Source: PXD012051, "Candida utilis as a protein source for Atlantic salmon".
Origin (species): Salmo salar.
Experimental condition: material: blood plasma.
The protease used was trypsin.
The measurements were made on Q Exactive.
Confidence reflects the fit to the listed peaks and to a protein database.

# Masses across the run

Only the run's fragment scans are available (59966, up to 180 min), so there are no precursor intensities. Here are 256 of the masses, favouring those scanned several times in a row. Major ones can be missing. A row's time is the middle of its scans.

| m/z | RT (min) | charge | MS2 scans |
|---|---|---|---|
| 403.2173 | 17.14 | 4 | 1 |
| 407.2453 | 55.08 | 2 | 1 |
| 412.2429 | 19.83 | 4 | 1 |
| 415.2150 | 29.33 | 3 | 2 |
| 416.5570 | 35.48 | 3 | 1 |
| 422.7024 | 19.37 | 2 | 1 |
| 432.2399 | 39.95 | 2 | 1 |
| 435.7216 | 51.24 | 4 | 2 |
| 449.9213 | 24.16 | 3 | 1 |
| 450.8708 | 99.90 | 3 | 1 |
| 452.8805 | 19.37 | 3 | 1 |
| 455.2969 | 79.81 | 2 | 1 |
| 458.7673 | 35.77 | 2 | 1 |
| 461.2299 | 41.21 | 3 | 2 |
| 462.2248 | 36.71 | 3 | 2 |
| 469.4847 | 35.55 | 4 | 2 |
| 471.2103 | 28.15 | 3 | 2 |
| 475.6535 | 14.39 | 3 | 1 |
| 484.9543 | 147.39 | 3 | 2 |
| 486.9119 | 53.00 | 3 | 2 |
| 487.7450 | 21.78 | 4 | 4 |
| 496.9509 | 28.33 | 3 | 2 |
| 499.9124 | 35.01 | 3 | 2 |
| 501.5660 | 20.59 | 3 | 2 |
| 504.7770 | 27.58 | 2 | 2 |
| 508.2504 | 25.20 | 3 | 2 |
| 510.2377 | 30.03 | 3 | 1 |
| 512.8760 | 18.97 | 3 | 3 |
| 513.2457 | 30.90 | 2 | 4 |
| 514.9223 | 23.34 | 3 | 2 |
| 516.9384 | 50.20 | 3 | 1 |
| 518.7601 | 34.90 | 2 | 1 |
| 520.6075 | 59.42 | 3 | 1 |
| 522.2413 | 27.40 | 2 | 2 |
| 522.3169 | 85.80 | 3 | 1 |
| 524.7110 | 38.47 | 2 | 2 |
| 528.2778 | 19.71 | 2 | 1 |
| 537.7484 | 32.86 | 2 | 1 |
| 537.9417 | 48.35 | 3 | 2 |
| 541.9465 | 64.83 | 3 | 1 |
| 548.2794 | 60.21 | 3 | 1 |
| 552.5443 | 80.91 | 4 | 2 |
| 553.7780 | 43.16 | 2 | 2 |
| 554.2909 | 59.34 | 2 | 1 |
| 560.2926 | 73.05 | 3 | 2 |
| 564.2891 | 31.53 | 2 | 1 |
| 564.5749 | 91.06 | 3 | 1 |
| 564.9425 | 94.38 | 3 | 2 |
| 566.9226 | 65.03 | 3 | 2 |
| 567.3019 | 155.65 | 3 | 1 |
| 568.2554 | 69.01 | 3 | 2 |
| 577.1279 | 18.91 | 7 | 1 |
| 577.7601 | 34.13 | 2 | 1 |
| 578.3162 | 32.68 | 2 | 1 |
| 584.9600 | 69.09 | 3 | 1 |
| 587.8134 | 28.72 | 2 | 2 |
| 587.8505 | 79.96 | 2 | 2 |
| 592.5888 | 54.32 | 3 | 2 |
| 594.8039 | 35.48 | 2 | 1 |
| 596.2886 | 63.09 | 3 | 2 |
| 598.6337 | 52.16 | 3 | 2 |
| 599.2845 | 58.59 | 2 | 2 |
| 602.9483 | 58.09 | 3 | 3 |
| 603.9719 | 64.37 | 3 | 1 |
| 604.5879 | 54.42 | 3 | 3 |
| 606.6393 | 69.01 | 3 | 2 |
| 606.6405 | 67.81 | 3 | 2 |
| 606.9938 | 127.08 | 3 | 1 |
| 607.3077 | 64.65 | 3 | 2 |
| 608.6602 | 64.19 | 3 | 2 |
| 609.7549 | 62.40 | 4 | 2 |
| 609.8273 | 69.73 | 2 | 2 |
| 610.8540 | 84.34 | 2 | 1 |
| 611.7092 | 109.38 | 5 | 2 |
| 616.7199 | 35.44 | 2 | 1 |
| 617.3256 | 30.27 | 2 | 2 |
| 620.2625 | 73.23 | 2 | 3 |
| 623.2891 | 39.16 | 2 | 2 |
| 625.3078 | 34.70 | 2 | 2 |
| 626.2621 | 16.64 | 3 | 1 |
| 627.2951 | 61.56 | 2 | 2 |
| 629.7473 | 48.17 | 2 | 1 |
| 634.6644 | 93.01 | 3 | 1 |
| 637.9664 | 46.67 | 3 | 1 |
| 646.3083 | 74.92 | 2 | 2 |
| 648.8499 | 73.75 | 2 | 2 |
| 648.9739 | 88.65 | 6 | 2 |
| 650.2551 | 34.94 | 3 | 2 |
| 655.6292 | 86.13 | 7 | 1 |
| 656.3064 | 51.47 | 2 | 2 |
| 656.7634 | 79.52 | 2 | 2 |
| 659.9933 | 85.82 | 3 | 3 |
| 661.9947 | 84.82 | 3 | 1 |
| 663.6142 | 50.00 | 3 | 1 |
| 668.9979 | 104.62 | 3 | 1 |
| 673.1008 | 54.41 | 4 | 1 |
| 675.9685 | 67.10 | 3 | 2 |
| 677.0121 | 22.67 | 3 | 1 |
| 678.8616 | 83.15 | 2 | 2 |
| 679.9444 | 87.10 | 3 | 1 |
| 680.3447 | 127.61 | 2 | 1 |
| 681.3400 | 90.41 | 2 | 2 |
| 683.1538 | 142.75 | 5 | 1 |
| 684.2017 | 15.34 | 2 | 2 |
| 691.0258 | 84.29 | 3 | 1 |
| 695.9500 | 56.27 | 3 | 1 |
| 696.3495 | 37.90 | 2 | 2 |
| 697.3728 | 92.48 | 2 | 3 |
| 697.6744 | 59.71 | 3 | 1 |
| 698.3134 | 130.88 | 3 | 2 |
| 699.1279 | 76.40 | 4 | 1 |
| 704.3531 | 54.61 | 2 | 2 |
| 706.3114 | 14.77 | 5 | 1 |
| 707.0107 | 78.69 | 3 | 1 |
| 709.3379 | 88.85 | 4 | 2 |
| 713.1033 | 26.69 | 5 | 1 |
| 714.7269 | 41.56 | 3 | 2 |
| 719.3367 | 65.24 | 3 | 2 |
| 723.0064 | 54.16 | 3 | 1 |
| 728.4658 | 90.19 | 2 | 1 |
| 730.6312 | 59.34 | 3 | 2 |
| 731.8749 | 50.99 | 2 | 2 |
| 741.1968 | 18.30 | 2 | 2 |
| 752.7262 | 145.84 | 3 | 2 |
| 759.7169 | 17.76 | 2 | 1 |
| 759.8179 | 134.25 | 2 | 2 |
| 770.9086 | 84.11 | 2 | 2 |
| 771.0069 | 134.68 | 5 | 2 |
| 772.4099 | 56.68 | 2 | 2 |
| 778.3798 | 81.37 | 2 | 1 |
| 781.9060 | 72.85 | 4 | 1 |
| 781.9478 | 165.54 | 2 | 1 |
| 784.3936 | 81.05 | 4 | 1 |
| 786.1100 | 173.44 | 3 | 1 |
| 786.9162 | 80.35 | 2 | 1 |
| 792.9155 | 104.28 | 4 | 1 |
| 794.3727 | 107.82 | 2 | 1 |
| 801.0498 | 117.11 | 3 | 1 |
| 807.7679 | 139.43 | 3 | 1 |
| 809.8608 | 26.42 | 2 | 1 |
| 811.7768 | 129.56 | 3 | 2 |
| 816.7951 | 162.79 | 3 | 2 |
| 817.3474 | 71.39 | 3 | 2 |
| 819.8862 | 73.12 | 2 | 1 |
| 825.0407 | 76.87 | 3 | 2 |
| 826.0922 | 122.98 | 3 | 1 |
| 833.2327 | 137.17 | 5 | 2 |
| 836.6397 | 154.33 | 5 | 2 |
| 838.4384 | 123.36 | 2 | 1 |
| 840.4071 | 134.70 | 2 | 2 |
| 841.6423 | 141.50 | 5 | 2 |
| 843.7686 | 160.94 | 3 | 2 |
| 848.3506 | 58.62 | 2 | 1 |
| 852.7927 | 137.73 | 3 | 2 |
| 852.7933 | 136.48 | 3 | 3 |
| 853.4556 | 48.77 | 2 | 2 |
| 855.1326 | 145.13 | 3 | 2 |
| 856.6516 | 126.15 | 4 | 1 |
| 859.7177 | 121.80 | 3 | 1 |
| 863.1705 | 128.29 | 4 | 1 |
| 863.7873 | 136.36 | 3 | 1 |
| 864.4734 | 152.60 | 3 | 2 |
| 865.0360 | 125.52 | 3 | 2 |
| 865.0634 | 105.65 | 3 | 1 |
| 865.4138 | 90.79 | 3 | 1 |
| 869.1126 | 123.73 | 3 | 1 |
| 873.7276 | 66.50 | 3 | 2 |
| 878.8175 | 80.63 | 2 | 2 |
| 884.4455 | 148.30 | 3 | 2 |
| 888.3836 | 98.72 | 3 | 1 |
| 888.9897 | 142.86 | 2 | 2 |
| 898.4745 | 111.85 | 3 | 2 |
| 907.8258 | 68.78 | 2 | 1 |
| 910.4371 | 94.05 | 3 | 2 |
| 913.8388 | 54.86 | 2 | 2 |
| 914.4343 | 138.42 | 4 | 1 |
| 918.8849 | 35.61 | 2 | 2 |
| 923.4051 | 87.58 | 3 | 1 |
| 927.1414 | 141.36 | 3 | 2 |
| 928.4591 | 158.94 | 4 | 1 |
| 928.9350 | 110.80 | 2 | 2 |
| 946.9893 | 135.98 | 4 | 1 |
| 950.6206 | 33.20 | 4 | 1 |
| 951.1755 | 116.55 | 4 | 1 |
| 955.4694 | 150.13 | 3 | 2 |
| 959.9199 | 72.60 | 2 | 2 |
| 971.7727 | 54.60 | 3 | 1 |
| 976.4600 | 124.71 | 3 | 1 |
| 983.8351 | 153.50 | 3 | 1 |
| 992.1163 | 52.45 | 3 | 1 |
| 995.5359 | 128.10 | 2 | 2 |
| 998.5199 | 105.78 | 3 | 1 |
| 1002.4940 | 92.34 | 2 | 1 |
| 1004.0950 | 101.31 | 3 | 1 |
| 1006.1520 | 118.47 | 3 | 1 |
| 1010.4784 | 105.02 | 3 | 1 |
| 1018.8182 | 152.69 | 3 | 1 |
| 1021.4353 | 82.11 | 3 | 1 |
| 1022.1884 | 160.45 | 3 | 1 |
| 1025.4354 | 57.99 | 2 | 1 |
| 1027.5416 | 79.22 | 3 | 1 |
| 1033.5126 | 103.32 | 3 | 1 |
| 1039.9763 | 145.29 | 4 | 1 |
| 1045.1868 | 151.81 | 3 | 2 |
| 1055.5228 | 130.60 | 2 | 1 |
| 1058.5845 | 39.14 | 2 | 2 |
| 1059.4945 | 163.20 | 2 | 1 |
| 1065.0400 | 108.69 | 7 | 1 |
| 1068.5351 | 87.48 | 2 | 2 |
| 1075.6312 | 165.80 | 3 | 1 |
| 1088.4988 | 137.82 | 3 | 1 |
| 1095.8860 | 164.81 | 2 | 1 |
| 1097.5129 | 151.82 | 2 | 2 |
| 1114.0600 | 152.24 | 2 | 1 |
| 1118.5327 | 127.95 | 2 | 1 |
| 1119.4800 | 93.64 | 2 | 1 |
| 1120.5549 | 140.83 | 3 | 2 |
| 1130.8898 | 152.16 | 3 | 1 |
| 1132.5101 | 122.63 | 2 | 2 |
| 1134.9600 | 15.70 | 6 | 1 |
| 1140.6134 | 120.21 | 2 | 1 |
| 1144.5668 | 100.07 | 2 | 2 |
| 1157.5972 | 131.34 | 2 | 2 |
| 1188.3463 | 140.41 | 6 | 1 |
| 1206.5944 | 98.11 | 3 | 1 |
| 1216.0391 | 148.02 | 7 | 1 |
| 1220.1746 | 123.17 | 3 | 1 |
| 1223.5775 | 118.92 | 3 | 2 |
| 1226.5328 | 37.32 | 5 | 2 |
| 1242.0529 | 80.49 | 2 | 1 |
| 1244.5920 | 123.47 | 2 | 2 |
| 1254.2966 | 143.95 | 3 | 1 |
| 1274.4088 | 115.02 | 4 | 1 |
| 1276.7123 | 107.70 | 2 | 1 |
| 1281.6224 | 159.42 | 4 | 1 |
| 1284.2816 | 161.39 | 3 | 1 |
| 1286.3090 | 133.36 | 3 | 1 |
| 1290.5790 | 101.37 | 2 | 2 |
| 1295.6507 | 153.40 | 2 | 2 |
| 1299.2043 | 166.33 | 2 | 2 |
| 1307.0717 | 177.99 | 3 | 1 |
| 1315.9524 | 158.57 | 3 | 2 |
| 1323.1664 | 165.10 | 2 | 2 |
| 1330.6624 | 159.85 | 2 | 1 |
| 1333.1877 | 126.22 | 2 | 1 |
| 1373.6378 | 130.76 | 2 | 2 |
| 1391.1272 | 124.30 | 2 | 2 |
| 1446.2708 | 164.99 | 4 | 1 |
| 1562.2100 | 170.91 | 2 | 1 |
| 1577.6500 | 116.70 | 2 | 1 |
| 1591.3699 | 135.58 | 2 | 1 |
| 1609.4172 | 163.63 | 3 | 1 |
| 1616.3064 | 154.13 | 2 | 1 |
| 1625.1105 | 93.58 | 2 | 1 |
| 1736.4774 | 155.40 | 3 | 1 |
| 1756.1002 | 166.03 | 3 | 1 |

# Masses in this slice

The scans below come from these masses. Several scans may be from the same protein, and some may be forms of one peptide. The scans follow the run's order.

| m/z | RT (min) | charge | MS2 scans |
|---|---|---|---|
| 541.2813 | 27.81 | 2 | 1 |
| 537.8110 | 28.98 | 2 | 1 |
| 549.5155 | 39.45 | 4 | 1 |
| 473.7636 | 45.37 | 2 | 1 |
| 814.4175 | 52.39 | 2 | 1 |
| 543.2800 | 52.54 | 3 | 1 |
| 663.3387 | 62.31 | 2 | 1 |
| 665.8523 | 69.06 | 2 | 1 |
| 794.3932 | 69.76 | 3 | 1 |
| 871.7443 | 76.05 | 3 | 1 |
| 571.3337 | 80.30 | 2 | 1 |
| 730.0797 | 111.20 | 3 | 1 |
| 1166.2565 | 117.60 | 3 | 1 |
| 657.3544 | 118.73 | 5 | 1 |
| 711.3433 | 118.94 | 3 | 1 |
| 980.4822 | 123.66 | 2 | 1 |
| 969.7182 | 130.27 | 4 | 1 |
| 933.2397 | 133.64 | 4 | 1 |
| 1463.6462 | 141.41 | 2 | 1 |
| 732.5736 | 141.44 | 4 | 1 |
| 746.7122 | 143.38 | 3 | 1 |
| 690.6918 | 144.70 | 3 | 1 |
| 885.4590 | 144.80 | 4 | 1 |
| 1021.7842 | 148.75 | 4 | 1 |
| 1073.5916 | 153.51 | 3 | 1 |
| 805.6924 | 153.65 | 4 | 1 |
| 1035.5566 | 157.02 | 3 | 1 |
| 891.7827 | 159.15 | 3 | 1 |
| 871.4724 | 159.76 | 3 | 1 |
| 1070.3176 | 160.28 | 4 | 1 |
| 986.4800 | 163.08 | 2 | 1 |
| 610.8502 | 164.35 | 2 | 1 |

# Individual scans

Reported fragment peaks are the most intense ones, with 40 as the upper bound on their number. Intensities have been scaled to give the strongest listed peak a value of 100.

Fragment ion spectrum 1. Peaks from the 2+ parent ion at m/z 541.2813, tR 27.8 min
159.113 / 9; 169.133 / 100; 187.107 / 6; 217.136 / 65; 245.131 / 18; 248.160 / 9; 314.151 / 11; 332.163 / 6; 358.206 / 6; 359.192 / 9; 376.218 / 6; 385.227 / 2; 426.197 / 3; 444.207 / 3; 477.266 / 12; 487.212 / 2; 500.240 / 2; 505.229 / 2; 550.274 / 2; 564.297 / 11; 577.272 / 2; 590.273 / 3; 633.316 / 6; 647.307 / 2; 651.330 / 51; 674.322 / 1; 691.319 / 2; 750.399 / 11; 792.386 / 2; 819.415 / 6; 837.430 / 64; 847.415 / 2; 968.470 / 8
Best hit: LMSVSSTQTK
Match probability: 99%
Source protein: Apolipoprotein B-100 (apoba, A0A1S3SQ44)
Assignments:
159.113 internal-SV-CO
187.107 internal-SV
217.136 a2+
245.131 b2+
248.160 y2+
314.151 b3-H2O+
332.163 b3+
358.206 y3-H2O+
359.192 y3-NH3+
376.218 y3+
477.266 y4+
564.297 y5+
633.316 y6-H2O+
651.330 y6+
750.399 y7+
819.415 y8-H2O+
837.430 y8+
968.470 y9+

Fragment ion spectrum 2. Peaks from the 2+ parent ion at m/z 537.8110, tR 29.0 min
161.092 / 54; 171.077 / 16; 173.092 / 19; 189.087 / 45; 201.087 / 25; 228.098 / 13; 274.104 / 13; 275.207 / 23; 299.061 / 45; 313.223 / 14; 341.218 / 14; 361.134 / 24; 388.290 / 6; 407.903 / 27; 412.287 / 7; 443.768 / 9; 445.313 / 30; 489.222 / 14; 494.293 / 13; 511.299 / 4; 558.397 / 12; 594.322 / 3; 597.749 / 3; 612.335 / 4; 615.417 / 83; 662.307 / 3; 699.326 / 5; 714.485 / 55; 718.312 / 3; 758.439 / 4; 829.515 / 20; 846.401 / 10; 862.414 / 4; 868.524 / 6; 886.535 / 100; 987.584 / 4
Best hit: STGDVGLGLKK
Match probability: 99%
Source protein: Apolipoprotein B-100 (apoba, A0A1S3SQ44)
Assignments:
161.092 a2+
171.077 b2-H2O+
189.087 b2+
228.098 b3-H2O+
274.104 internal-TGD
275.207 y2+
341.218 internal-GLGL
361.134 b4+
388.290 y3+
443.768 y9++
445.313 y4+
494.293 y10++
558.397 y5+
615.417 y6+
714.485 y7+
829.515 y8+
868.524 y9-H2O+
886.535 y9+
987.584 y10+

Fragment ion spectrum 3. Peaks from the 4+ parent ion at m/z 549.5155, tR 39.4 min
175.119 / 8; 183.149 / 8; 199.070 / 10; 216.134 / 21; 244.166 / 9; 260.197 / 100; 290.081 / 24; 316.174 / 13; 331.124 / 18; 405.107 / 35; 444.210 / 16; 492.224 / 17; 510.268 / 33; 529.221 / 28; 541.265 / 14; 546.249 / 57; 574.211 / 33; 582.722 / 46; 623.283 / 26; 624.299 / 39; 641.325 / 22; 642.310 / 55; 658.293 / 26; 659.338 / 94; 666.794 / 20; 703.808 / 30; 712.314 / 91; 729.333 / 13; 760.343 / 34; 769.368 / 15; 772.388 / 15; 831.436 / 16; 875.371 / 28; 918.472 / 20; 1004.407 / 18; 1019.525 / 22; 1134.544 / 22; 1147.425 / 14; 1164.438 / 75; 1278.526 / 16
Best hit: SKTDNLIC[Carbamidomethyl]EDTSYRHDIK
Match probability: 99%
Source protein: Apolipoprotein B-100 (apoba, A0A1S3SQ44)
Assignments:
216.134 b2+
260.197 y2+
290.081 internal-C[Carbamidomethyl]E
331.124 internal-TDN
405.107 internal-C[Carbamidomethyl]ED
444.210 internal-TDNL
510.268 y8++
529.221 b5-NH3+
546.249 b5+
641.325 b6-H2O+
642.310 b6-NH3+
659.338 b6+
703.808 y11-NH3++
712.314 y11++
760.343 y12-NH3++
831.436 y6+
918.472 y7+
1019.525 y8+
1134.544 y9+

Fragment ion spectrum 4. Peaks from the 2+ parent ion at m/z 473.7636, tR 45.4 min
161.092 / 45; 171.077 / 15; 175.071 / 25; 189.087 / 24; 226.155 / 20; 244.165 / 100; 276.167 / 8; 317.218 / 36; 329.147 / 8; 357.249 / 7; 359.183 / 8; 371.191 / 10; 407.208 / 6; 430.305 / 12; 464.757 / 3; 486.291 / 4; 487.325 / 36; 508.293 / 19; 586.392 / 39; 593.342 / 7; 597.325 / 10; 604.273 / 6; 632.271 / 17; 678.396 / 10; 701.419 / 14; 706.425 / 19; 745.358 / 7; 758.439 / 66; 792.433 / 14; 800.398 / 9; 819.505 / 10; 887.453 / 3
Against scan 2, this peptide measures about 128.09 Da lighter. Recurring here: scan 2's b2+. Shifted by that mass: that scan's y4+ to 317.218 (y3+ here), y5+ to 430.305 (y4+ here), y6+ to 487.325 (y5+ here), y7+ to 586.392 (y6+ here), y8+ to 701.419 (y7+ here).
Best hit: STGDVGLGLK
Match probability: 99%
Source protein: Apolipoprotein B-100 (apoba, A0A1S3SQ44)
Assignments:
161.092 a2+
171.077 b2-H2O+
189.087 b2+
244.165 y5++
317.218 y3+
329.147 internal-GDVG
430.305 y4+
464.757 precursor-H2O++
487.325 y5+
586.392 y6+
701.419 y7+
758.439 y8+

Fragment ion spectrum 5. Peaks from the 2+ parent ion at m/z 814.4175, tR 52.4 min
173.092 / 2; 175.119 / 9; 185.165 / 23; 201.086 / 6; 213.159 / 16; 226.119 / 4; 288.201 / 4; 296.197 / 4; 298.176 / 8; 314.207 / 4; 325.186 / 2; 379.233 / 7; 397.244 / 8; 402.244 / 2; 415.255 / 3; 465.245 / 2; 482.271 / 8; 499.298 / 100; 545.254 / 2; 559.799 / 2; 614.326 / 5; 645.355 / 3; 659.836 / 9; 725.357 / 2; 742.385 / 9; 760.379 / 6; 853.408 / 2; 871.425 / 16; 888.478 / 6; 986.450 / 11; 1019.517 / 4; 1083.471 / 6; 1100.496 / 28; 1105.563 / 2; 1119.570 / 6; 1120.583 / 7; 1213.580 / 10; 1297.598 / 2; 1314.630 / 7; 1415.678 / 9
Best hit: VITTLNDEQDPQVR
Match probability: 99%
Source protein: Apolipoprotein B-100 (apoba, A0A1S3SQ44)
Assignments:
175.119 y1+
185.165 a2+
213.159 b2+
226.119 internal-PQ
296.197 b3-H2O+
314.207 b3+
325.186 internal-PQV
397.244 b4-H2O+
402.244 y3+
415.255 b4+
482.271 y4-NH3+
499.298 y4+
614.326 y5+
725.357 y6-NH3+
742.385 y6+
853.408 y7-H2O+
871.425 y7+
986.450 y8+
1083.471 y9-NH3+
1100.496 y9+
1213.580 y10+
1297.598 y11-NH3+
1314.630 y11+
1415.678 y12+

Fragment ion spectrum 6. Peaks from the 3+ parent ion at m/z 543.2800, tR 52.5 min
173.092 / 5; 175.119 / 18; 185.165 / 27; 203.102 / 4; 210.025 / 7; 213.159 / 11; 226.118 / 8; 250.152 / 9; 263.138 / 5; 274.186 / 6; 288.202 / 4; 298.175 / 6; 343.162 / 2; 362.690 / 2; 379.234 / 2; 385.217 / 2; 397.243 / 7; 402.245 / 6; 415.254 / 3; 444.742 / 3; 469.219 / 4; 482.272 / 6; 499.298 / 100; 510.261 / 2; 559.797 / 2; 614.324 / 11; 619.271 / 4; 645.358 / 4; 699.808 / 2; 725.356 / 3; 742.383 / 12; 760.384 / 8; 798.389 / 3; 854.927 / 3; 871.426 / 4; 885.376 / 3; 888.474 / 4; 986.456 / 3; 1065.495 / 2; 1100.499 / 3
Same neutral mass as scan 5, at another charge and at about the same time. Shared peaks include that scan's y1+, y3+, y4+, y5+, y6+, y7+, y8+ and y9+.
Best hit: VITTLNDEQDPQVR
Match probability: 99%
Source protein: Apolipoprotein B-100 (apoba, A0A1S3SQ44)
Assignments:
175.119 y1+
185.165 a2+
203.102 internal-TT
213.159 b2+
226.118 internal-PQ
250.152 y4++
274.186 y2+
343.162 internal-LND
362.690 y6-H2O++
385.217 y3-NH3+
397.243 b4-H2O+
402.245 y3+
415.254 b4+
482.272 y4-NH3+
499.298 y4+
510.261 y13+++
614.324 y5+
725.356 y6-NH3+
742.383 y6+
871.426 y7+
986.456 y8+
1100.499 y9+

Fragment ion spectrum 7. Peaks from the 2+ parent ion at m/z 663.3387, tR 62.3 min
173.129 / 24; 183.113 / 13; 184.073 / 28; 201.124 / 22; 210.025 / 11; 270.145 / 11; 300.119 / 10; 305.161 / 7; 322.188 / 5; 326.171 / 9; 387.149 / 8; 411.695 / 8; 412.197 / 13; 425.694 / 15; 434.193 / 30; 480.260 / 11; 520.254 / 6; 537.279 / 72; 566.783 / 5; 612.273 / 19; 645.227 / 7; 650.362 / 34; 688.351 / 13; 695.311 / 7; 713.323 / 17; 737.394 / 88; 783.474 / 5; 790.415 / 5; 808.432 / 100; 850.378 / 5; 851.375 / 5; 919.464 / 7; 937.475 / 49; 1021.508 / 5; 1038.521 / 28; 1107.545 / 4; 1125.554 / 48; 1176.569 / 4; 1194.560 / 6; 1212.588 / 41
Best hit: ISSTEASLGSAFR
Match probability: 99%
Source protein: Apolipoprotein B-100 (apoba, A0A1S3SQ44)
Assignments:
173.129 a2+
183.113 b2-H2O+
201.124 b2+
270.145 b3-H2O+
305.161 y2-NH3+
322.188 y2+
480.260 y4+
520.254 y5-NH3+
537.279 y5+
650.362 y6+
737.394 y7+
790.415 y8-H2O+
808.432 y8+
919.464 y9-H2O+
937.475 y9+
1038.521 y10+
1107.545 y11-H2O+
1125.554 y11+
1212.588 y12+

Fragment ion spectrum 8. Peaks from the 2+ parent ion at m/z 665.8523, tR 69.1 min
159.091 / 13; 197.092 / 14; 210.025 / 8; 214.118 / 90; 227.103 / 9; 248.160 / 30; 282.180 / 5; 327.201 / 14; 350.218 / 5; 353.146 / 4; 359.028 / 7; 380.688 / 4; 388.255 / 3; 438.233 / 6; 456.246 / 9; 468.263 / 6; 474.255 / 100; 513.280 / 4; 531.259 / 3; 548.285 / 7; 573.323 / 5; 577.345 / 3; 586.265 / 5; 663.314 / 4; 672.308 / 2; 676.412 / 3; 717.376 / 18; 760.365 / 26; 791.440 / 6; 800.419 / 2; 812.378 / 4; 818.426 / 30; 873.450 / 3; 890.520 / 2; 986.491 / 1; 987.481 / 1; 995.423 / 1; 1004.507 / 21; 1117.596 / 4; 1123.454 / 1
Best hit: VNIWTGSVPETK
Match probability: 99%
Source protein: Ependymin-1 (EPD1, B5X8W5)
Assignments:
159.091 imm W
197.092 b2-NH3+
214.118 b2+
227.103 internal-PE
248.160 y2+
327.201 b3+
456.246 y4-H2O+
474.255 y4+
513.280 b4+
573.323 y5+
717.376 y7+
800.419 y8-H2O+
818.426 y8+
986.491 y9-H2O+
987.481 y9-NH3+
1004.507 y9+
1117.596 y10+

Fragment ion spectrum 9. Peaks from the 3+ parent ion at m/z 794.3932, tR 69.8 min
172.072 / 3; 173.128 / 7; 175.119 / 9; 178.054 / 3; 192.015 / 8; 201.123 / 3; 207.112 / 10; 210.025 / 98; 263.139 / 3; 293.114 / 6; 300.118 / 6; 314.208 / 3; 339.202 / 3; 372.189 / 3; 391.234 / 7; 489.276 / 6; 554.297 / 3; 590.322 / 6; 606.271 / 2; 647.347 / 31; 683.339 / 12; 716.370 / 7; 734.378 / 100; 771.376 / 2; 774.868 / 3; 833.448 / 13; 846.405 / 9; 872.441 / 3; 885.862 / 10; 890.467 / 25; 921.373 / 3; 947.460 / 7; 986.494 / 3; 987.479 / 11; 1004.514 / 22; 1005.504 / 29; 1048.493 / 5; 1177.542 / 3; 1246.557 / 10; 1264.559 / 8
Best hit: KYVYEYTTESINGVSGTSNLR
Match probability: 99%
Source protein: Apolipoprotein B-100 (apoba, A0A1S3SQ44)
Assignments:
172.072 internal-NG
173.128 internal-SI-CO
175.119 y1+
201.123 internal-SI
263.139 internal-YV
293.114 internal-YE
372.189 internal-SING
391.234 b3+
489.276 y4+
554.297 b4+
590.322 y5+
647.347 y6+
683.339 b5+
716.370 y7-H2O+
734.378 y7+
774.868 b13++
833.448 y8+
846.405 b6+
890.467 y9+
947.460 b7+
986.494 y10-H2O+
987.479 y10-NH3+
1004.514 y10+
1048.493 b8+
1177.542 b9+
1246.557 b10-H2O+
1264.559 b10+

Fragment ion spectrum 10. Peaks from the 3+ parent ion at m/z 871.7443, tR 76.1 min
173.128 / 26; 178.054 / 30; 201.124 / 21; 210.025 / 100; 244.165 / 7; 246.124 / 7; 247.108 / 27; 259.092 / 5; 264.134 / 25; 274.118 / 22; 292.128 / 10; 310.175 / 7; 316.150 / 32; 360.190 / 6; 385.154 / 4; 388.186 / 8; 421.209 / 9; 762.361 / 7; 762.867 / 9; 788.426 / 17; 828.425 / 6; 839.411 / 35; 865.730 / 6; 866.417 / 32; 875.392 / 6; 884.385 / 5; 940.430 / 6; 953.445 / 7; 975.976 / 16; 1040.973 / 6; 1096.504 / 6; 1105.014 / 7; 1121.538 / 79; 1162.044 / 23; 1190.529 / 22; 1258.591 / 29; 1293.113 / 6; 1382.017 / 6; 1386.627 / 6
Best hit: QYIEEALQDHQHPANPFTTMSR
Match probability: 90%
Source protein: Apolipoprotein B-100 (apoba, A0A1S3SQ44)
Assignments:
264.134 a2+
274.118 b2-H2O+
292.128 b2+
388.186 b3-NH3+
762.361 y13++
762.867 y13++ 13C
839.411 y7+
865.730 precursor-H2O+++
875.392 y15-NH3++
940.430 y16++
953.445 y8+
975.976 y17++
1096.504 y19-NH3++
1105.014 y19++
1121.538 y10+
1258.591 y11+

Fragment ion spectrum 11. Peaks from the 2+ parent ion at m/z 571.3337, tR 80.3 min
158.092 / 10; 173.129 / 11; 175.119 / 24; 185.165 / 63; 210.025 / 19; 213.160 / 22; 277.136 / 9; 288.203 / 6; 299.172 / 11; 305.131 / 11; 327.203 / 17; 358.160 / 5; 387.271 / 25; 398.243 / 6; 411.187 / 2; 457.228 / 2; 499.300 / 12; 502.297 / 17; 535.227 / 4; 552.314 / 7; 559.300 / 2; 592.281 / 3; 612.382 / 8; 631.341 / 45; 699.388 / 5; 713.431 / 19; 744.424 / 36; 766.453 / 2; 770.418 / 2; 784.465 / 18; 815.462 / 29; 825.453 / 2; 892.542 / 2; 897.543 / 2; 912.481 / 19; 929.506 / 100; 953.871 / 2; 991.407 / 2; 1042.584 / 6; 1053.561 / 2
Best hit: VINAIEDVIR
Match probability: 99%
Source protein: Apolipoprotein B-100 (apoba, A0A1S3SQ44)
Assignments:
158.092 y1-NH3+
175.119 y1+
185.165 a2+
213.160 b2+
288.203 y2+
299.172 internal-INA
327.203 b3+
358.160 internal-IED
387.271 y3+
398.243 b4+
457.228 internal-IEDV
502.297 y4+
631.341 y5+
744.424 y6+
815.462 y7+
912.481 y8-NH3+
929.506 y8+
1042.584 y9+

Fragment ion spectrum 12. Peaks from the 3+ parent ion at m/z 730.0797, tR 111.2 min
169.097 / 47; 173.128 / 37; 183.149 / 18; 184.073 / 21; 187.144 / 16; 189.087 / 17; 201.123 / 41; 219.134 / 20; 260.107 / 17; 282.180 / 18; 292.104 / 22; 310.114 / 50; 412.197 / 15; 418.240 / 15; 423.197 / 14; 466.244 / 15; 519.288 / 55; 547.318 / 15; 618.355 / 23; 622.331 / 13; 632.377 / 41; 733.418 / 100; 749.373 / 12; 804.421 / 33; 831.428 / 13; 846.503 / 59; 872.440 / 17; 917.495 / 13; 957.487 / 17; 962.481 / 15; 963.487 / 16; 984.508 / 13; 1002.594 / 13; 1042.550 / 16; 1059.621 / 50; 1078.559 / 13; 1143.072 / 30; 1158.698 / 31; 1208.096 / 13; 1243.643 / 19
Best hit: APLPWQHTVVGGVLTLTSVGR
Match probability: 99%
Source protein: Basement membrane-specific heparan sulfate proteoglycan core protein (LOC106592278, A0ABM3CJF6)
Assignments:
169.097 b2+
173.128 internal-TV-CO
189.087 internal-TS
201.123 internal-TV
282.180 b3+
412.197 internal-PWQ
418.240 y4+
466.244 b8++
519.288 y5+
622.331 b12++
632.377 y6+
733.418 y7+
749.373 internal-PWQHTV
846.503 y8+
1002.594 y10+
1059.621 y11+
1158.698 y12+
1243.643 b12+

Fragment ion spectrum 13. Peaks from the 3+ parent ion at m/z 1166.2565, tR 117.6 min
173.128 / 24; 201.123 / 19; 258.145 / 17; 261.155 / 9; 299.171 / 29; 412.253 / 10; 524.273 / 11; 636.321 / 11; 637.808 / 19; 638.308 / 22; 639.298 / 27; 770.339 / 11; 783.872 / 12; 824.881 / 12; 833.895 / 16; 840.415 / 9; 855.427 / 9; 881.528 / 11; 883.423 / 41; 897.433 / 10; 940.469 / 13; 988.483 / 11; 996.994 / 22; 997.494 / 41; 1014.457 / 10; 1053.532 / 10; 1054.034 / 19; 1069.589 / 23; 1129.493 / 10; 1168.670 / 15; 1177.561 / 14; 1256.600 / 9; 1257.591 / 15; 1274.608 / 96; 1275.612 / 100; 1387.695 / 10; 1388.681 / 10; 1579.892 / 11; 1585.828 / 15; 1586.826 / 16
Best hit: unknown

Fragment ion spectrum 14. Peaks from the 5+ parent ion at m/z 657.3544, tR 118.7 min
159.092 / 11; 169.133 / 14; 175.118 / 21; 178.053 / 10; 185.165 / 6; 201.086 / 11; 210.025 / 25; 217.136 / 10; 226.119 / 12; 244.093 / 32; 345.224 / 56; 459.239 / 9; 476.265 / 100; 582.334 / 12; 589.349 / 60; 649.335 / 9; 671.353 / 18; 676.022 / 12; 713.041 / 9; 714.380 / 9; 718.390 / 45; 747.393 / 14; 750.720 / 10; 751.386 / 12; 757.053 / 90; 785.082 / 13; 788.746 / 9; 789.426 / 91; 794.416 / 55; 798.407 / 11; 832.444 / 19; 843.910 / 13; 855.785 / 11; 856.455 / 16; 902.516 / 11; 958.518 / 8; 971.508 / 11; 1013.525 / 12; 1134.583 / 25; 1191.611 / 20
Best hit: unknown

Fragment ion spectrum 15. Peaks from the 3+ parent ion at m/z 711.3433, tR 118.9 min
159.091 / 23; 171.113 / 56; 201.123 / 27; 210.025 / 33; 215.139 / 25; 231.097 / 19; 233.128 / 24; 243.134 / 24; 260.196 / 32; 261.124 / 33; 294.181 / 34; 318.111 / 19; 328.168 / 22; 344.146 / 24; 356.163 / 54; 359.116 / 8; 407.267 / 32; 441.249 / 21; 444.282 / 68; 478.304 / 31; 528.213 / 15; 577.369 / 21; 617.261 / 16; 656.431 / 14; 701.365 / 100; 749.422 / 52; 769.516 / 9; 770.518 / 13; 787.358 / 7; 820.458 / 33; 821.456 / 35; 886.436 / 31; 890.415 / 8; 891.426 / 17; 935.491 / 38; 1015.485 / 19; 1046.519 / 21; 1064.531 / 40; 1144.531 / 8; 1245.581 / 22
Best hit: no peptide assigned

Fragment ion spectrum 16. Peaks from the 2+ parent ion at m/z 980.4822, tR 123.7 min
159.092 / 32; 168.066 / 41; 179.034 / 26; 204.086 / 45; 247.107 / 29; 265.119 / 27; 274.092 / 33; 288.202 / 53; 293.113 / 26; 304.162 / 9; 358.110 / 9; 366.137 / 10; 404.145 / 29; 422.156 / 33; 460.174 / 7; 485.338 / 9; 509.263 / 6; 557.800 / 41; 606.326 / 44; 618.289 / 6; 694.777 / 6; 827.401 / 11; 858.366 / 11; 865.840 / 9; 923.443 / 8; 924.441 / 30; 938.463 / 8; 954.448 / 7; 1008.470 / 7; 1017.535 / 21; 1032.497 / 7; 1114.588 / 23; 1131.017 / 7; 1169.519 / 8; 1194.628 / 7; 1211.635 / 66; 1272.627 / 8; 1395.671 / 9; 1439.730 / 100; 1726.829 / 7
Best hit: EYEVPMPPPEAIFGDLR
Match probability: 99%
Source protein: Apolipoprotein B-100 (apoba, A0A1S3SQ44)
Assignments:
265.119 a2+
288.202 y2+
293.113 b2+
404.145 b3-H2O+
422.156 b3+
557.800 y10++
606.326 y11++
1017.535 y9+
1114.588 y10+
1169.519 b10+
1194.628 y11-NH3+
1211.635 y11+
1439.730 y13+

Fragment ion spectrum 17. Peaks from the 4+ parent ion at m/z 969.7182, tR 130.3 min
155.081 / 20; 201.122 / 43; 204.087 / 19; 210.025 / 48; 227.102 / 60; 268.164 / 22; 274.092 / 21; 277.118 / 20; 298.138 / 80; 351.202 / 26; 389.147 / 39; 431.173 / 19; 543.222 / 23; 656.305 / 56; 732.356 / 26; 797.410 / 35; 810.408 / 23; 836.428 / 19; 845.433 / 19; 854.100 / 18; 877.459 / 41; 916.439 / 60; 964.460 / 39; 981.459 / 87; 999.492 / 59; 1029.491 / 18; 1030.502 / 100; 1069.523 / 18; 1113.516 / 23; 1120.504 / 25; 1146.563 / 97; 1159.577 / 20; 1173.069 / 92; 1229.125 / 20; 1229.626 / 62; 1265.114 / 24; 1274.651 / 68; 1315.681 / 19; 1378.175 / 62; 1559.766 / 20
Best hit: IC[Carbamidomethyl]DPGLTSFEPEALGN[Deamidated]LVEGTDFHKFYFENALSR picked at isotope +1
Match probability: 85%
Next best: something unlisted 15%
Source protein: calcium/calmodulin-dependent protein kinase (LOC100380644, A0ABM3F2G2)
Assignments:
155.081 internal-PG
201.122 internal-LS
227.102 internal-EP
268.164 internal-PGL
277.118 internal-FE
298.138 internal-PEA
389.147 b3+
543.222 b5+
656.305 b6+
836.428 y7+
916.439 y15++
999.492 y8+
1030.502 y17++
1120.504 b10+
1146.563 y9+
1173.069 y20++
1229.626 y21++
1265.114 y22++
1274.651 y10+
1378.175 y24++
1559.766 y27++

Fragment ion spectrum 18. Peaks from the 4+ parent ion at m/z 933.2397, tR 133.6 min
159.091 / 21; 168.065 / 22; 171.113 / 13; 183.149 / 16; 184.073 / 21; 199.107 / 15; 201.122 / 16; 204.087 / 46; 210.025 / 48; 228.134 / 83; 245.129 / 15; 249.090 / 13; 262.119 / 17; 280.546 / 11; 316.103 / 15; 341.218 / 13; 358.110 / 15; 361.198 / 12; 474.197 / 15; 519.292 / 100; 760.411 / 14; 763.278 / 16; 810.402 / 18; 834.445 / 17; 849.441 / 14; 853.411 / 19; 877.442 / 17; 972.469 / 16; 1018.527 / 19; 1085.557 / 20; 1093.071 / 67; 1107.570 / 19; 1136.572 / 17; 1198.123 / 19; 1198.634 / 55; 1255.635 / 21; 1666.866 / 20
Best hit: LNLENFEITM[Oxidation]LPIPEFKFPQVHSEVQIPAFGK picked at isotope +1
Match probability: 50%
Next best: LNLEN[Deamidated]FEITM[Oxidation]LPIPEFKFPQVHSEVQIPAFGK 5%; something unlisted 45%
A deamidated peptide is hard to tell from a heavier isotope of the unmodified one.
Source protein: Apolipoprotein B-100 (apoba, A0A1S3SQ44), if the peptide is right
Assignments, taking the likeliest candidate:
228.134 b2+
341.218 b3+
519.292 y5+
1093.071 y19++
1666.866 y15-NH3+

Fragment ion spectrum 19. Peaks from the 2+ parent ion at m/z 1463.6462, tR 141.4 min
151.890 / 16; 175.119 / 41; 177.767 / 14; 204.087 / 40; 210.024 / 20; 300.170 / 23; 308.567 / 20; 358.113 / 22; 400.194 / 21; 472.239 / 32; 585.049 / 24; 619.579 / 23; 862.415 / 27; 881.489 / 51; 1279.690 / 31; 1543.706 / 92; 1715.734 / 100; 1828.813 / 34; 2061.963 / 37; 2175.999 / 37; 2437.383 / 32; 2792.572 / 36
Best hit: DVKEFMDTMLGDC[Carbamidomethyl]SGNEDMTFLTLR picked at isotope +1
Match probability: 90%
Source protein: Apolipoprotein B-100 (apoba, A0A1S3SQ44)
Assignments:
175.119 y1+
472.239 b4+
881.489 y7+
1715.734 y15+
1828.813 y16+

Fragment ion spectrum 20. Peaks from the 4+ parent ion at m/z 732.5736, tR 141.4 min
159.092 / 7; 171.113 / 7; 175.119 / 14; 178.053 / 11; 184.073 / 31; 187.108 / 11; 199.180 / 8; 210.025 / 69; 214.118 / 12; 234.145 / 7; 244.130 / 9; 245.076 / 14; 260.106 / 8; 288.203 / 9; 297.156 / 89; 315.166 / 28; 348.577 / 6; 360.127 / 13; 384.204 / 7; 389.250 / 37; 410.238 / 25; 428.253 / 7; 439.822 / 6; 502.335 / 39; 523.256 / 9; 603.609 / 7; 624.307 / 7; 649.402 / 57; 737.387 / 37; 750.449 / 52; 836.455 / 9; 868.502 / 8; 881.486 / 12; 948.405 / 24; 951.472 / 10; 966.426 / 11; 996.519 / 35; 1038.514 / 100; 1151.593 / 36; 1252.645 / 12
Best hit: DVKEFMDTMLGDC[Carbamidomethyl]SGNEDMTFLTLR picked at isotope +2
Match probability: 60%
Next best: DVKEFMDTMLGDC[Carbamidomethyl]SGN[Deamidated]EDMTFLTLR picked at isotope +1 30%
A deamidated peptide is hard to tell from a heavier isotope of the unmodified one.
Source protein: Apolipoprotein B-100 (apoba, A0A1S3SQ44)
Assignments, taking the likeliest candidate:
175.119 y1+
187.108 a2+
288.203 y2+
389.250 y3+
502.335 y4+
649.402 y5+
750.449 y6+
881.486 y7+
948.405 b8-H2O+
966.426 b8+
996.519 y8+

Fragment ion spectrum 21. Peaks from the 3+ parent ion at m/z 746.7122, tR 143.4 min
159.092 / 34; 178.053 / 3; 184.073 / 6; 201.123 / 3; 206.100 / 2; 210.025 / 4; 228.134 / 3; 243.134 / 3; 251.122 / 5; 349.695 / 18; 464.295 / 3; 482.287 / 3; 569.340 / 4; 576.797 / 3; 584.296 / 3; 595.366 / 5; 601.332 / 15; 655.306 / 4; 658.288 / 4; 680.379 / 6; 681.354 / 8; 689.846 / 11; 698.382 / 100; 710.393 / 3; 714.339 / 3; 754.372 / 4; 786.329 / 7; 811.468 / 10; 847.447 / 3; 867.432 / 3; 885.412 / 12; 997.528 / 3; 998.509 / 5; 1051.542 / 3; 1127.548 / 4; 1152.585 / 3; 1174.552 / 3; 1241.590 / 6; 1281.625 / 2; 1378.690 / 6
Best hit: MPDSVQQVLENWIPPLRSE
Match probability: 90%
Source protein: Apolipoprotein B-100 (apoba, A0A1S3SQ44)
Assignments:
159.092 imm W
228.134 internal-VQ
243.134 internal-LE
349.695 y6++
464.295 internal-PPLR
584.296 y5-NH3+
601.332 y5+
655.306 internal-PDSVQQ
658.288 b6+
680.379 y6-H2O+
681.354 y6-NH3+
698.382 y6+
811.468 y7+
885.412 b8+
998.509 b9+
1127.548 b10+
1241.590 b11+

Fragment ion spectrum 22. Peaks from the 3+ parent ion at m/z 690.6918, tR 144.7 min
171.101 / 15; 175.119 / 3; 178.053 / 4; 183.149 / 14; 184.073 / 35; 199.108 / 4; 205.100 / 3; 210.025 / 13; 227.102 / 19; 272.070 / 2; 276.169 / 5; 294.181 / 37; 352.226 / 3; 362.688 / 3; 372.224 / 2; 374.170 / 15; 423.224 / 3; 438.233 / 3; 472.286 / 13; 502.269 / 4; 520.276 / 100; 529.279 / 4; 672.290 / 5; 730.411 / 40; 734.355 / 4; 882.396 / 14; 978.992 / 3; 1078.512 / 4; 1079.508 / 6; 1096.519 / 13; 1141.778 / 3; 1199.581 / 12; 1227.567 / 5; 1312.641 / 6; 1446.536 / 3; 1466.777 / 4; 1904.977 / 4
Best hit: LNLENFEITMLPIPEFK with a sodium ion in place of a proton (+21.982 Da); the site is not settled
Match probability: 90%
Source protein: Apolipoprotein B-100 (apoba, A0A1S3SQ44)
Assignments:
199.108 internal-PE-CO
227.102 internal-PE
276.169 y2-H2O+
294.181 y2+
374.170 internal-PEF
423.224 y3+
502.269 y4-H2O+
520.276 y4+
730.411 y6+
882.396 b7+
978.992 y16++
1078.512 b9-H2O+
1079.508 b9-NH3+
1096.519 b9+
1227.567 b10+

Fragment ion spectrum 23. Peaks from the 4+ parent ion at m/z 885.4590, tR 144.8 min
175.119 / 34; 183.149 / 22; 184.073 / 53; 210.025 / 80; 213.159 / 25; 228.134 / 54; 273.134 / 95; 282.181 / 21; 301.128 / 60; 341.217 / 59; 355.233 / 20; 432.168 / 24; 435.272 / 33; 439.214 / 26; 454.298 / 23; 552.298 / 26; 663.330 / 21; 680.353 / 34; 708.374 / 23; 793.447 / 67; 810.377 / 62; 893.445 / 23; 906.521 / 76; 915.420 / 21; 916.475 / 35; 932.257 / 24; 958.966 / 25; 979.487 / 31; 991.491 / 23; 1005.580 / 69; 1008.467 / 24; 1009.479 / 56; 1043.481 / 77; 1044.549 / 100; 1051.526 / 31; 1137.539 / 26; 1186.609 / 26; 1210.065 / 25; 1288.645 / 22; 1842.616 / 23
Best hit: NWMNSLGVNPHVNHLYGDLADALVILQLYEK picked at isotope +2
Match probability: 85%
Next best: something unlisted 15%
Source protein: Plastin-3 (LOC106603334, A0A1S3RKM1)
Assignments:
273.134 a2+
301.128 b2+
355.233 internal-ILQ
432.168 b3+
439.214 y3+
454.298 internal-VILQ
552.298 y4+
663.330 y5-NH3+
680.353 y5+
793.447 y6+
906.521 y7+
1005.580 y8+
1210.065 b22++

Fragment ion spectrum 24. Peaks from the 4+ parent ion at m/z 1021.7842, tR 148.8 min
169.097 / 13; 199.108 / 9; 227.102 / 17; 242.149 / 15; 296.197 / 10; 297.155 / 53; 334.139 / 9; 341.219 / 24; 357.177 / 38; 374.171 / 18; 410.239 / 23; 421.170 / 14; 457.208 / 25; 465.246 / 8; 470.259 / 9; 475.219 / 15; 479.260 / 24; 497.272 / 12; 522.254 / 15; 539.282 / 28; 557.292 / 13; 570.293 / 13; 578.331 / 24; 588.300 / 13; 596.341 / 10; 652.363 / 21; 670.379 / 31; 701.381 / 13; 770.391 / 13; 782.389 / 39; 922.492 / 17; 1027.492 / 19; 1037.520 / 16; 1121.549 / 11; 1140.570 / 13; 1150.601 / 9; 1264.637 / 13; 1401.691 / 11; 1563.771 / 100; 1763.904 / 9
Best hit: LQDISIP[Oxidation]AQISVPEFTILSSYTVPAMNIDFEEIKEK picked at isotope +2
Match probability: 45%
Next best: LQDISIPAQISVP[Oxidation]EFTILSSYTVPAMNIDFEEIKEK picked at isotope +2 45%
The doubt is over which residue is modified.
Source protein: Apolipoprotein B-100 (apoba, A0A1S3SQ44)
Assignments, taking the likeliest candidate:
169.097 internal-PA
199.108 internal-PE-CO
227.102 internal-PE
242.149 b2+
357.177 b3+
374.171 internal-PEF
470.259 b4+
475.219 internal-PEFT
539.282 b5-H2O+
557.292 b5+
588.300 internal-PEFTI
652.363 b6-H2O+
670.379 b6+
782.389 y13++
922.492 y7+
1037.520 y8+
1150.601 y9+
1264.637 y10+
1563.771 y13+
1763.904 y15+

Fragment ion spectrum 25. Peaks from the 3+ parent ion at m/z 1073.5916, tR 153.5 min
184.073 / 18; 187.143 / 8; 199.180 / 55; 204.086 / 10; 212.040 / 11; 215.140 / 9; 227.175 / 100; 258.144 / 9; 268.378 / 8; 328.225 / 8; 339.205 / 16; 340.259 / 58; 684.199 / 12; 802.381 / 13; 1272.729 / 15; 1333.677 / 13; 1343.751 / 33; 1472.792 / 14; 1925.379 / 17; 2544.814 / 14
Best hit: LIILTQEYTVTLEDLEASVENLKVNIEK picked at isotope +1
Match probability: 60%
Next best: something unlisted 40%
Source protein: Apolipoprotein B-100 (apoba, A0A1S3SQ44), if the peptide is right
Assignments:
187.143 internal-LT-CO
199.180 a2+
215.140 internal-LT
227.175 b2+
258.144 y2-H2O+
328.225 internal-ILT
340.259 b3+
1343.751 y12+
1472.792 y13+

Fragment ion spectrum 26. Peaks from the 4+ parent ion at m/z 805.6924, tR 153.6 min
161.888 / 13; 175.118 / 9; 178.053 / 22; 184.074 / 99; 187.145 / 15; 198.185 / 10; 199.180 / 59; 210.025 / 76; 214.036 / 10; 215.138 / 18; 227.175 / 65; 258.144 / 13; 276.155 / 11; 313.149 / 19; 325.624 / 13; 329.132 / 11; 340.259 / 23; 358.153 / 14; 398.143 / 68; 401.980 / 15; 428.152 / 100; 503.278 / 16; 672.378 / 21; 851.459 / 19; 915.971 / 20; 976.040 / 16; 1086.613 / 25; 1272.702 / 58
Best hit: LIILTQEYTVTLEDLEASVENLKVNIEK picked at isotope +2
Match probability: 85%
Next best: something unlisted 15%
Source protein: Apolipoprotein B-100 (apoba, A0A1S3SQ44)
Assignments:
199.180 a2+
227.175 b2+
258.144 y2-H2O+
276.155 y2+
340.259 b3+
503.278 y4+
672.378 y12++
1086.613 y9+
1272.702 y11+

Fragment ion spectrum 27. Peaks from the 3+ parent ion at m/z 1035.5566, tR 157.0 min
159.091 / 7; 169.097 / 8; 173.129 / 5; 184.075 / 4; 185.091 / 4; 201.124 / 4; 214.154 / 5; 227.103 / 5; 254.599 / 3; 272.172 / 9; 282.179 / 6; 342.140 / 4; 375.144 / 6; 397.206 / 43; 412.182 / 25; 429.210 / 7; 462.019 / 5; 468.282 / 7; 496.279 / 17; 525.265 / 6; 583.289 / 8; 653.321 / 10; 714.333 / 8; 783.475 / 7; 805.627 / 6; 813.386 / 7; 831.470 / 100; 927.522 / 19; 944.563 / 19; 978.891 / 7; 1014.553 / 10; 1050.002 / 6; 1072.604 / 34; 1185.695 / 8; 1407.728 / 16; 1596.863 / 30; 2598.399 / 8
Best hit: SIPAIDVPEIGWMVPANEIQIPTFTIPR
Match probability: 90%
Source protein: Apolipoprotein B-100 (apoba, A0A1S3SQ44)
Assignments:
159.091 imm W
169.097 internal-PA
173.129 a2+
201.124 b2+
227.103 internal-PE
272.172 y2+
282.179 internal-IPA
397.206 internal-PAID
412.182 internal-PANE
525.265 internal-PANEI
583.289 internal-PEIGW
653.321 internal-PANEIQ
831.470 y7+
927.522 y8-NH3+
944.563 y8+
1072.604 y9+
1185.695 y10+
1596.863 y14+

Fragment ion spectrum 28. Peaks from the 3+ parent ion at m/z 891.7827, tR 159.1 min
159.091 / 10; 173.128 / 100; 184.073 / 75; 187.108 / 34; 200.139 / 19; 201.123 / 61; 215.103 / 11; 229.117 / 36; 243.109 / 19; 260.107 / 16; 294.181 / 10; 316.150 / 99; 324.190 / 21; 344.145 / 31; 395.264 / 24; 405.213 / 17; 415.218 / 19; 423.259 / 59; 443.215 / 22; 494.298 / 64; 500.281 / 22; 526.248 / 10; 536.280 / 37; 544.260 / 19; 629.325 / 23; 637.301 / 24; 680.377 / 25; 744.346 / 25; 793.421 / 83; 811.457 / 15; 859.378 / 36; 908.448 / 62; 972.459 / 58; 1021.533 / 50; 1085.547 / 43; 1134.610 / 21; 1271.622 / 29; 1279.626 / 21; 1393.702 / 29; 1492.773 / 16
Best hit: SIDVEVMYDKVMQLLDGSINQFK picked at isotope +1
Match probability: 99%
Source protein: Apolipoprotein B-100 (apoba, A0A1S3SQ44)
Assignments:
173.128 a2+
187.108 internal-DV-CO
201.123 b2+
215.103 internal-DV
229.117 internal-ID
243.109 internal-NQ
260.107 internal-MQ
294.181 y2+
316.150 b3+
344.145 internal-DVE
405.213 y3-NH3+
415.218 b4+
443.215 internal-DVEV
526.248 b5-H2O+
536.280 y4+
544.260 b5+
793.421 y7+
908.448 y8+
1021.533 y9+
1134.610 y10+
1279.626 b11+
1393.702 y12+
1492.773 y13+

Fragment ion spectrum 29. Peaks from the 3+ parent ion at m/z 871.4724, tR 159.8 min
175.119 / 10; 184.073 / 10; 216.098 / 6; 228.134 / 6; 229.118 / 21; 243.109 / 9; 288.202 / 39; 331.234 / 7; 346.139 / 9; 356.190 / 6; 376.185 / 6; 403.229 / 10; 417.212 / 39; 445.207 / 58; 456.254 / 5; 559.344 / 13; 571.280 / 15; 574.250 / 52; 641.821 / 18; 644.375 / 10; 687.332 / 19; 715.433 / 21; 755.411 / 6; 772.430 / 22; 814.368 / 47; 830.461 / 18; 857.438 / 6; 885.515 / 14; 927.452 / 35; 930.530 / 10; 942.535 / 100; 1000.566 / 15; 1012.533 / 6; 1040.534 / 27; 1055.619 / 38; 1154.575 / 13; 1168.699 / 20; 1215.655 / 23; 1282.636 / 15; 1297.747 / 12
Best hit: RVAEDQDILNQISQAVDGVLDALK picked at isotope +2
Match probability: 90%
Source protein: Apolipoprotein B-100 (apoba, A0A1S3SQ44)
Assignments:
331.234 y3+
356.190 internal-LNQ
456.254 b4+
559.344 y5+
571.280 b5+
641.821 b11++
715.433 y7+
814.368 b7+
830.461 y8+
927.452 b8+
1000.566 y10+
1012.533 a9+
1040.534 b9+
1154.575 b10+
1215.655 y12+
1282.636 b11+

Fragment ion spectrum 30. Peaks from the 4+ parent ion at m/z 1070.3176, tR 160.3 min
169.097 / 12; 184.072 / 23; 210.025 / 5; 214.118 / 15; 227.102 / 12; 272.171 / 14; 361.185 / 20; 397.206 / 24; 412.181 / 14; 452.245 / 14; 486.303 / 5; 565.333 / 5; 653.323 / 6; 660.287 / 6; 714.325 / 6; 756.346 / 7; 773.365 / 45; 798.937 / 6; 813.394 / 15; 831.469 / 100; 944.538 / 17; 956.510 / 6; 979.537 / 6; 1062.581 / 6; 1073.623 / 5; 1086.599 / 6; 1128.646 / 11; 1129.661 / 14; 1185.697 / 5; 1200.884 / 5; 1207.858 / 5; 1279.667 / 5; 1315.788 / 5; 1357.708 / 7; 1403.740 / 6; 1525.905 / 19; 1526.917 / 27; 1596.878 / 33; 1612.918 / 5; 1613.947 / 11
Best hit: SSEELNIPATLSIPAIDVPEIGWM[Oxidation]VPANEIQIPTFTIPR picked at isotope +3
Match probability: 45%
Next best: SSEELNIPATLSIPAIDVPEIGW[Oxidation]MVPANEIQIPTFTIPR picked at isotope +3 10%; something unlisted 45%
The doubt is over which residue is modified.
Source protein: Apolipoprotein B-100 (apoba, A0A1S3SQ44), if the peptide is right
Assignments, taking the likeliest candidate:
169.097 internal-PA
227.102 internal-PE
272.171 y2+
397.206 internal-PAID
412.181 internal-PANE
486.303 y4+
653.323 internal-PANEIQ
660.287 b6+
756.346 b7-NH3+
773.365 b7+
798.937 y14++
831.469 y7+
1185.697 y10+
1403.740 y25-NH3++
1596.878 y14+

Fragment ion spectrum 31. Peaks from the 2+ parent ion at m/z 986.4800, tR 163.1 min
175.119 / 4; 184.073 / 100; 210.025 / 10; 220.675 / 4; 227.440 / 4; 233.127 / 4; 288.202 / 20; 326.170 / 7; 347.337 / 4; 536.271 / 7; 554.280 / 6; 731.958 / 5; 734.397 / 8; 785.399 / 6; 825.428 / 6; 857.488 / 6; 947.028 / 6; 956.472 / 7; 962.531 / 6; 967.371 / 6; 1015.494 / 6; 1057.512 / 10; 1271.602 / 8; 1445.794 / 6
Best hit: [Gln->pyro-Glu]-QVIETFDVTMFFQDLR
Match probability: 90%
Source protein: Apolipoprotein B-100 (apoba, A0A1S3SQ44)
Assignments:
175.119 y1+
288.202 y2+
536.271 b5-H2O+
554.280 b5+
825.428 y6+
956.472 y7+
1057.512 y8+
1271.602 y10+

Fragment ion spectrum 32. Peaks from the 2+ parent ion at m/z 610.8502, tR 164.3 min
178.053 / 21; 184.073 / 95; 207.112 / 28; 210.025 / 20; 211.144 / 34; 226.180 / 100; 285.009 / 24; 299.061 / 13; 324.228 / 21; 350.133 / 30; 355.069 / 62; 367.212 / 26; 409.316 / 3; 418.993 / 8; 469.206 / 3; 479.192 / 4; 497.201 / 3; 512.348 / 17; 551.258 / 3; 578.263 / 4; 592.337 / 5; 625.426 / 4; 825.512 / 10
Best hit: SFDFVLPLLGL
Match probability: 90%
Source protein: Apolipoprotein B-100 (apoba, A0A1S3SQ44)
Assignments:
207.112 a2+
350.133 b3+
469.206 a4+
479.192 b4-H2O+
497.201 b4+
512.348 y5+
578.263 b5-H2O+
625.426 y6+

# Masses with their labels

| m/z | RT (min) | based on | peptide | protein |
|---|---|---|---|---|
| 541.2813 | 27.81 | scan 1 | LMSVSSTQTK | apoba |
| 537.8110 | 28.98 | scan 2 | STGDVGLGLKK | apoba |
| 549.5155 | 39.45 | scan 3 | SKTDNLIC[Carbamidomethyl]EDTSYRHDIK | apoba |
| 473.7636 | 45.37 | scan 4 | STGDVGLGLK | apoba |
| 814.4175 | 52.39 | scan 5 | VITTLNDEQDPQVR | apoba |
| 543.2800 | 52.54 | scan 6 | VITTLNDEQDPQVR | apoba |
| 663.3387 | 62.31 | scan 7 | ISSTEASLGSAFR | apoba |
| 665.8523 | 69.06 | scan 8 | VNIWTGSVPETK | EPD1 |
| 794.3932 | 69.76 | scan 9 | KYVYEYTTESINGVSGTSNLR | apoba |
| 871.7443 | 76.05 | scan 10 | QYIEEALQDHQHPANPFTTMSR | apoba |
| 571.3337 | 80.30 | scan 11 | VINAIEDVIR | apoba |
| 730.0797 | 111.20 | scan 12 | APLPWQHTVVGGVLTLTSVGR | Basement membrane-specific heparan sulfate proteoglycan core protein (A0ABM3CJF6) |
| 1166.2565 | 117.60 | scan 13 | not assigned | - |
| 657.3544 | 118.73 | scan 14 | not assigned | - |
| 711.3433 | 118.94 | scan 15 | not assigned | - |
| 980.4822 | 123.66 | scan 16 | EYEVPMPPPEAIFGDLR | apoba |
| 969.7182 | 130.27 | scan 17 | IC[Carbamidomethyl]DPGLTSFEPEALGN[Deamidated]LVEGTDFHKFYFENALSR picked at isotope +1 | calcium/calmodulin-dependent protein kinase (A0ABM3F2G2) |
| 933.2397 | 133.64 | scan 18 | LNLENFEITM[Oxidation]LPIPEFKFPQVHSEVQIPAFGK picked at isotope +1 (uncertain) | apoba, if the peptide is right |
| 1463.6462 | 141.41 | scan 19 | DVKEFMDTMLGDC[Carbamidomethyl]SGNEDMTFLTLR picked at isotope +1 | apoba |
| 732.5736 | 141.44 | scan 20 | DVKEFMDTMLGDC[Carbamidomethyl]SGNEDMTFLTLR picked at isotope +2 (uncertain) | apoba |
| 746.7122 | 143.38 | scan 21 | MPDSVQQVLENWIPPLRSE | apoba |
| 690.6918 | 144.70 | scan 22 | LNLENFEITMLPIPEFK + a sodium ion in place of a proton (+21.982 Da) (site open) | apoba |
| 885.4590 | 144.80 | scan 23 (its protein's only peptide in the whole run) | NWMNSLGVNPHVNHLYGDLADALVILQLYEK picked at isotope +2 | Plastin-3 (A0A1S3RKM1) (rests on one peptide) |
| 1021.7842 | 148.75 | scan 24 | LQDISIP[Oxidation]AQISVPEFTILSSYTVPAMNIDFEEIKEK picked at isotope +2 (site uncertain) | apoba |
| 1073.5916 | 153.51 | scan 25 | LIILTQEYTVTLEDLEASVENLKVNIEK picked at isotope +1 (uncertain) | apoba, if the peptide is right |
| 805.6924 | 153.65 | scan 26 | LIILTQEYTVTLEDLEASVENLKVNIEK picked at isotope +2 | apoba |
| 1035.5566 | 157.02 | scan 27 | SIPAIDVPEIGWMVPANEIQIPTFTIPR | apoba |
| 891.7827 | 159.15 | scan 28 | SIDVEVMYDKVMQLLDGSINQFK picked at isotope +1 | apoba |
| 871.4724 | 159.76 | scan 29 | RVAEDQDILNQISQAVDGVLDALK picked at isotope +2 | apoba |
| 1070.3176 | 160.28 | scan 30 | SSEELNIPATLSIPAIDVPEIGWM[Oxidation]VPANEIQIPTFTIPR picked at isotope +3 (only a guess) | apoba, if the peptide is right |
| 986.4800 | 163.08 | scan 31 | [Gln->pyro-Glu]-QVIETFDVTMFFQDLR | apoba |
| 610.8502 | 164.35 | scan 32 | SFDFVLPLLGL | apoba |

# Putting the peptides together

- Scans 1, 2, 3, 4, 5, 6, 7, 9, 10, 11, 16, 19, 20, 21, 22, 24, 26, 27, 28, 29, 31 and 32: 20 peptides of Apolipoprotein B-100 (apoba, A0A1S3SQ44). These scans cover residues 43-63, 451-475, 486-496, 564-577, 600-621, 702-720, 921-930, 1278-1316, 1664-1676, 1729-1746, 2087-2114, 2170-2179, 2216-2231, 2330-2352, 2510-2533, 2561-2596, 2606-2622 and 2652-2668 of its 4369 residues. Scans 18, 25 and 30 may belong here too.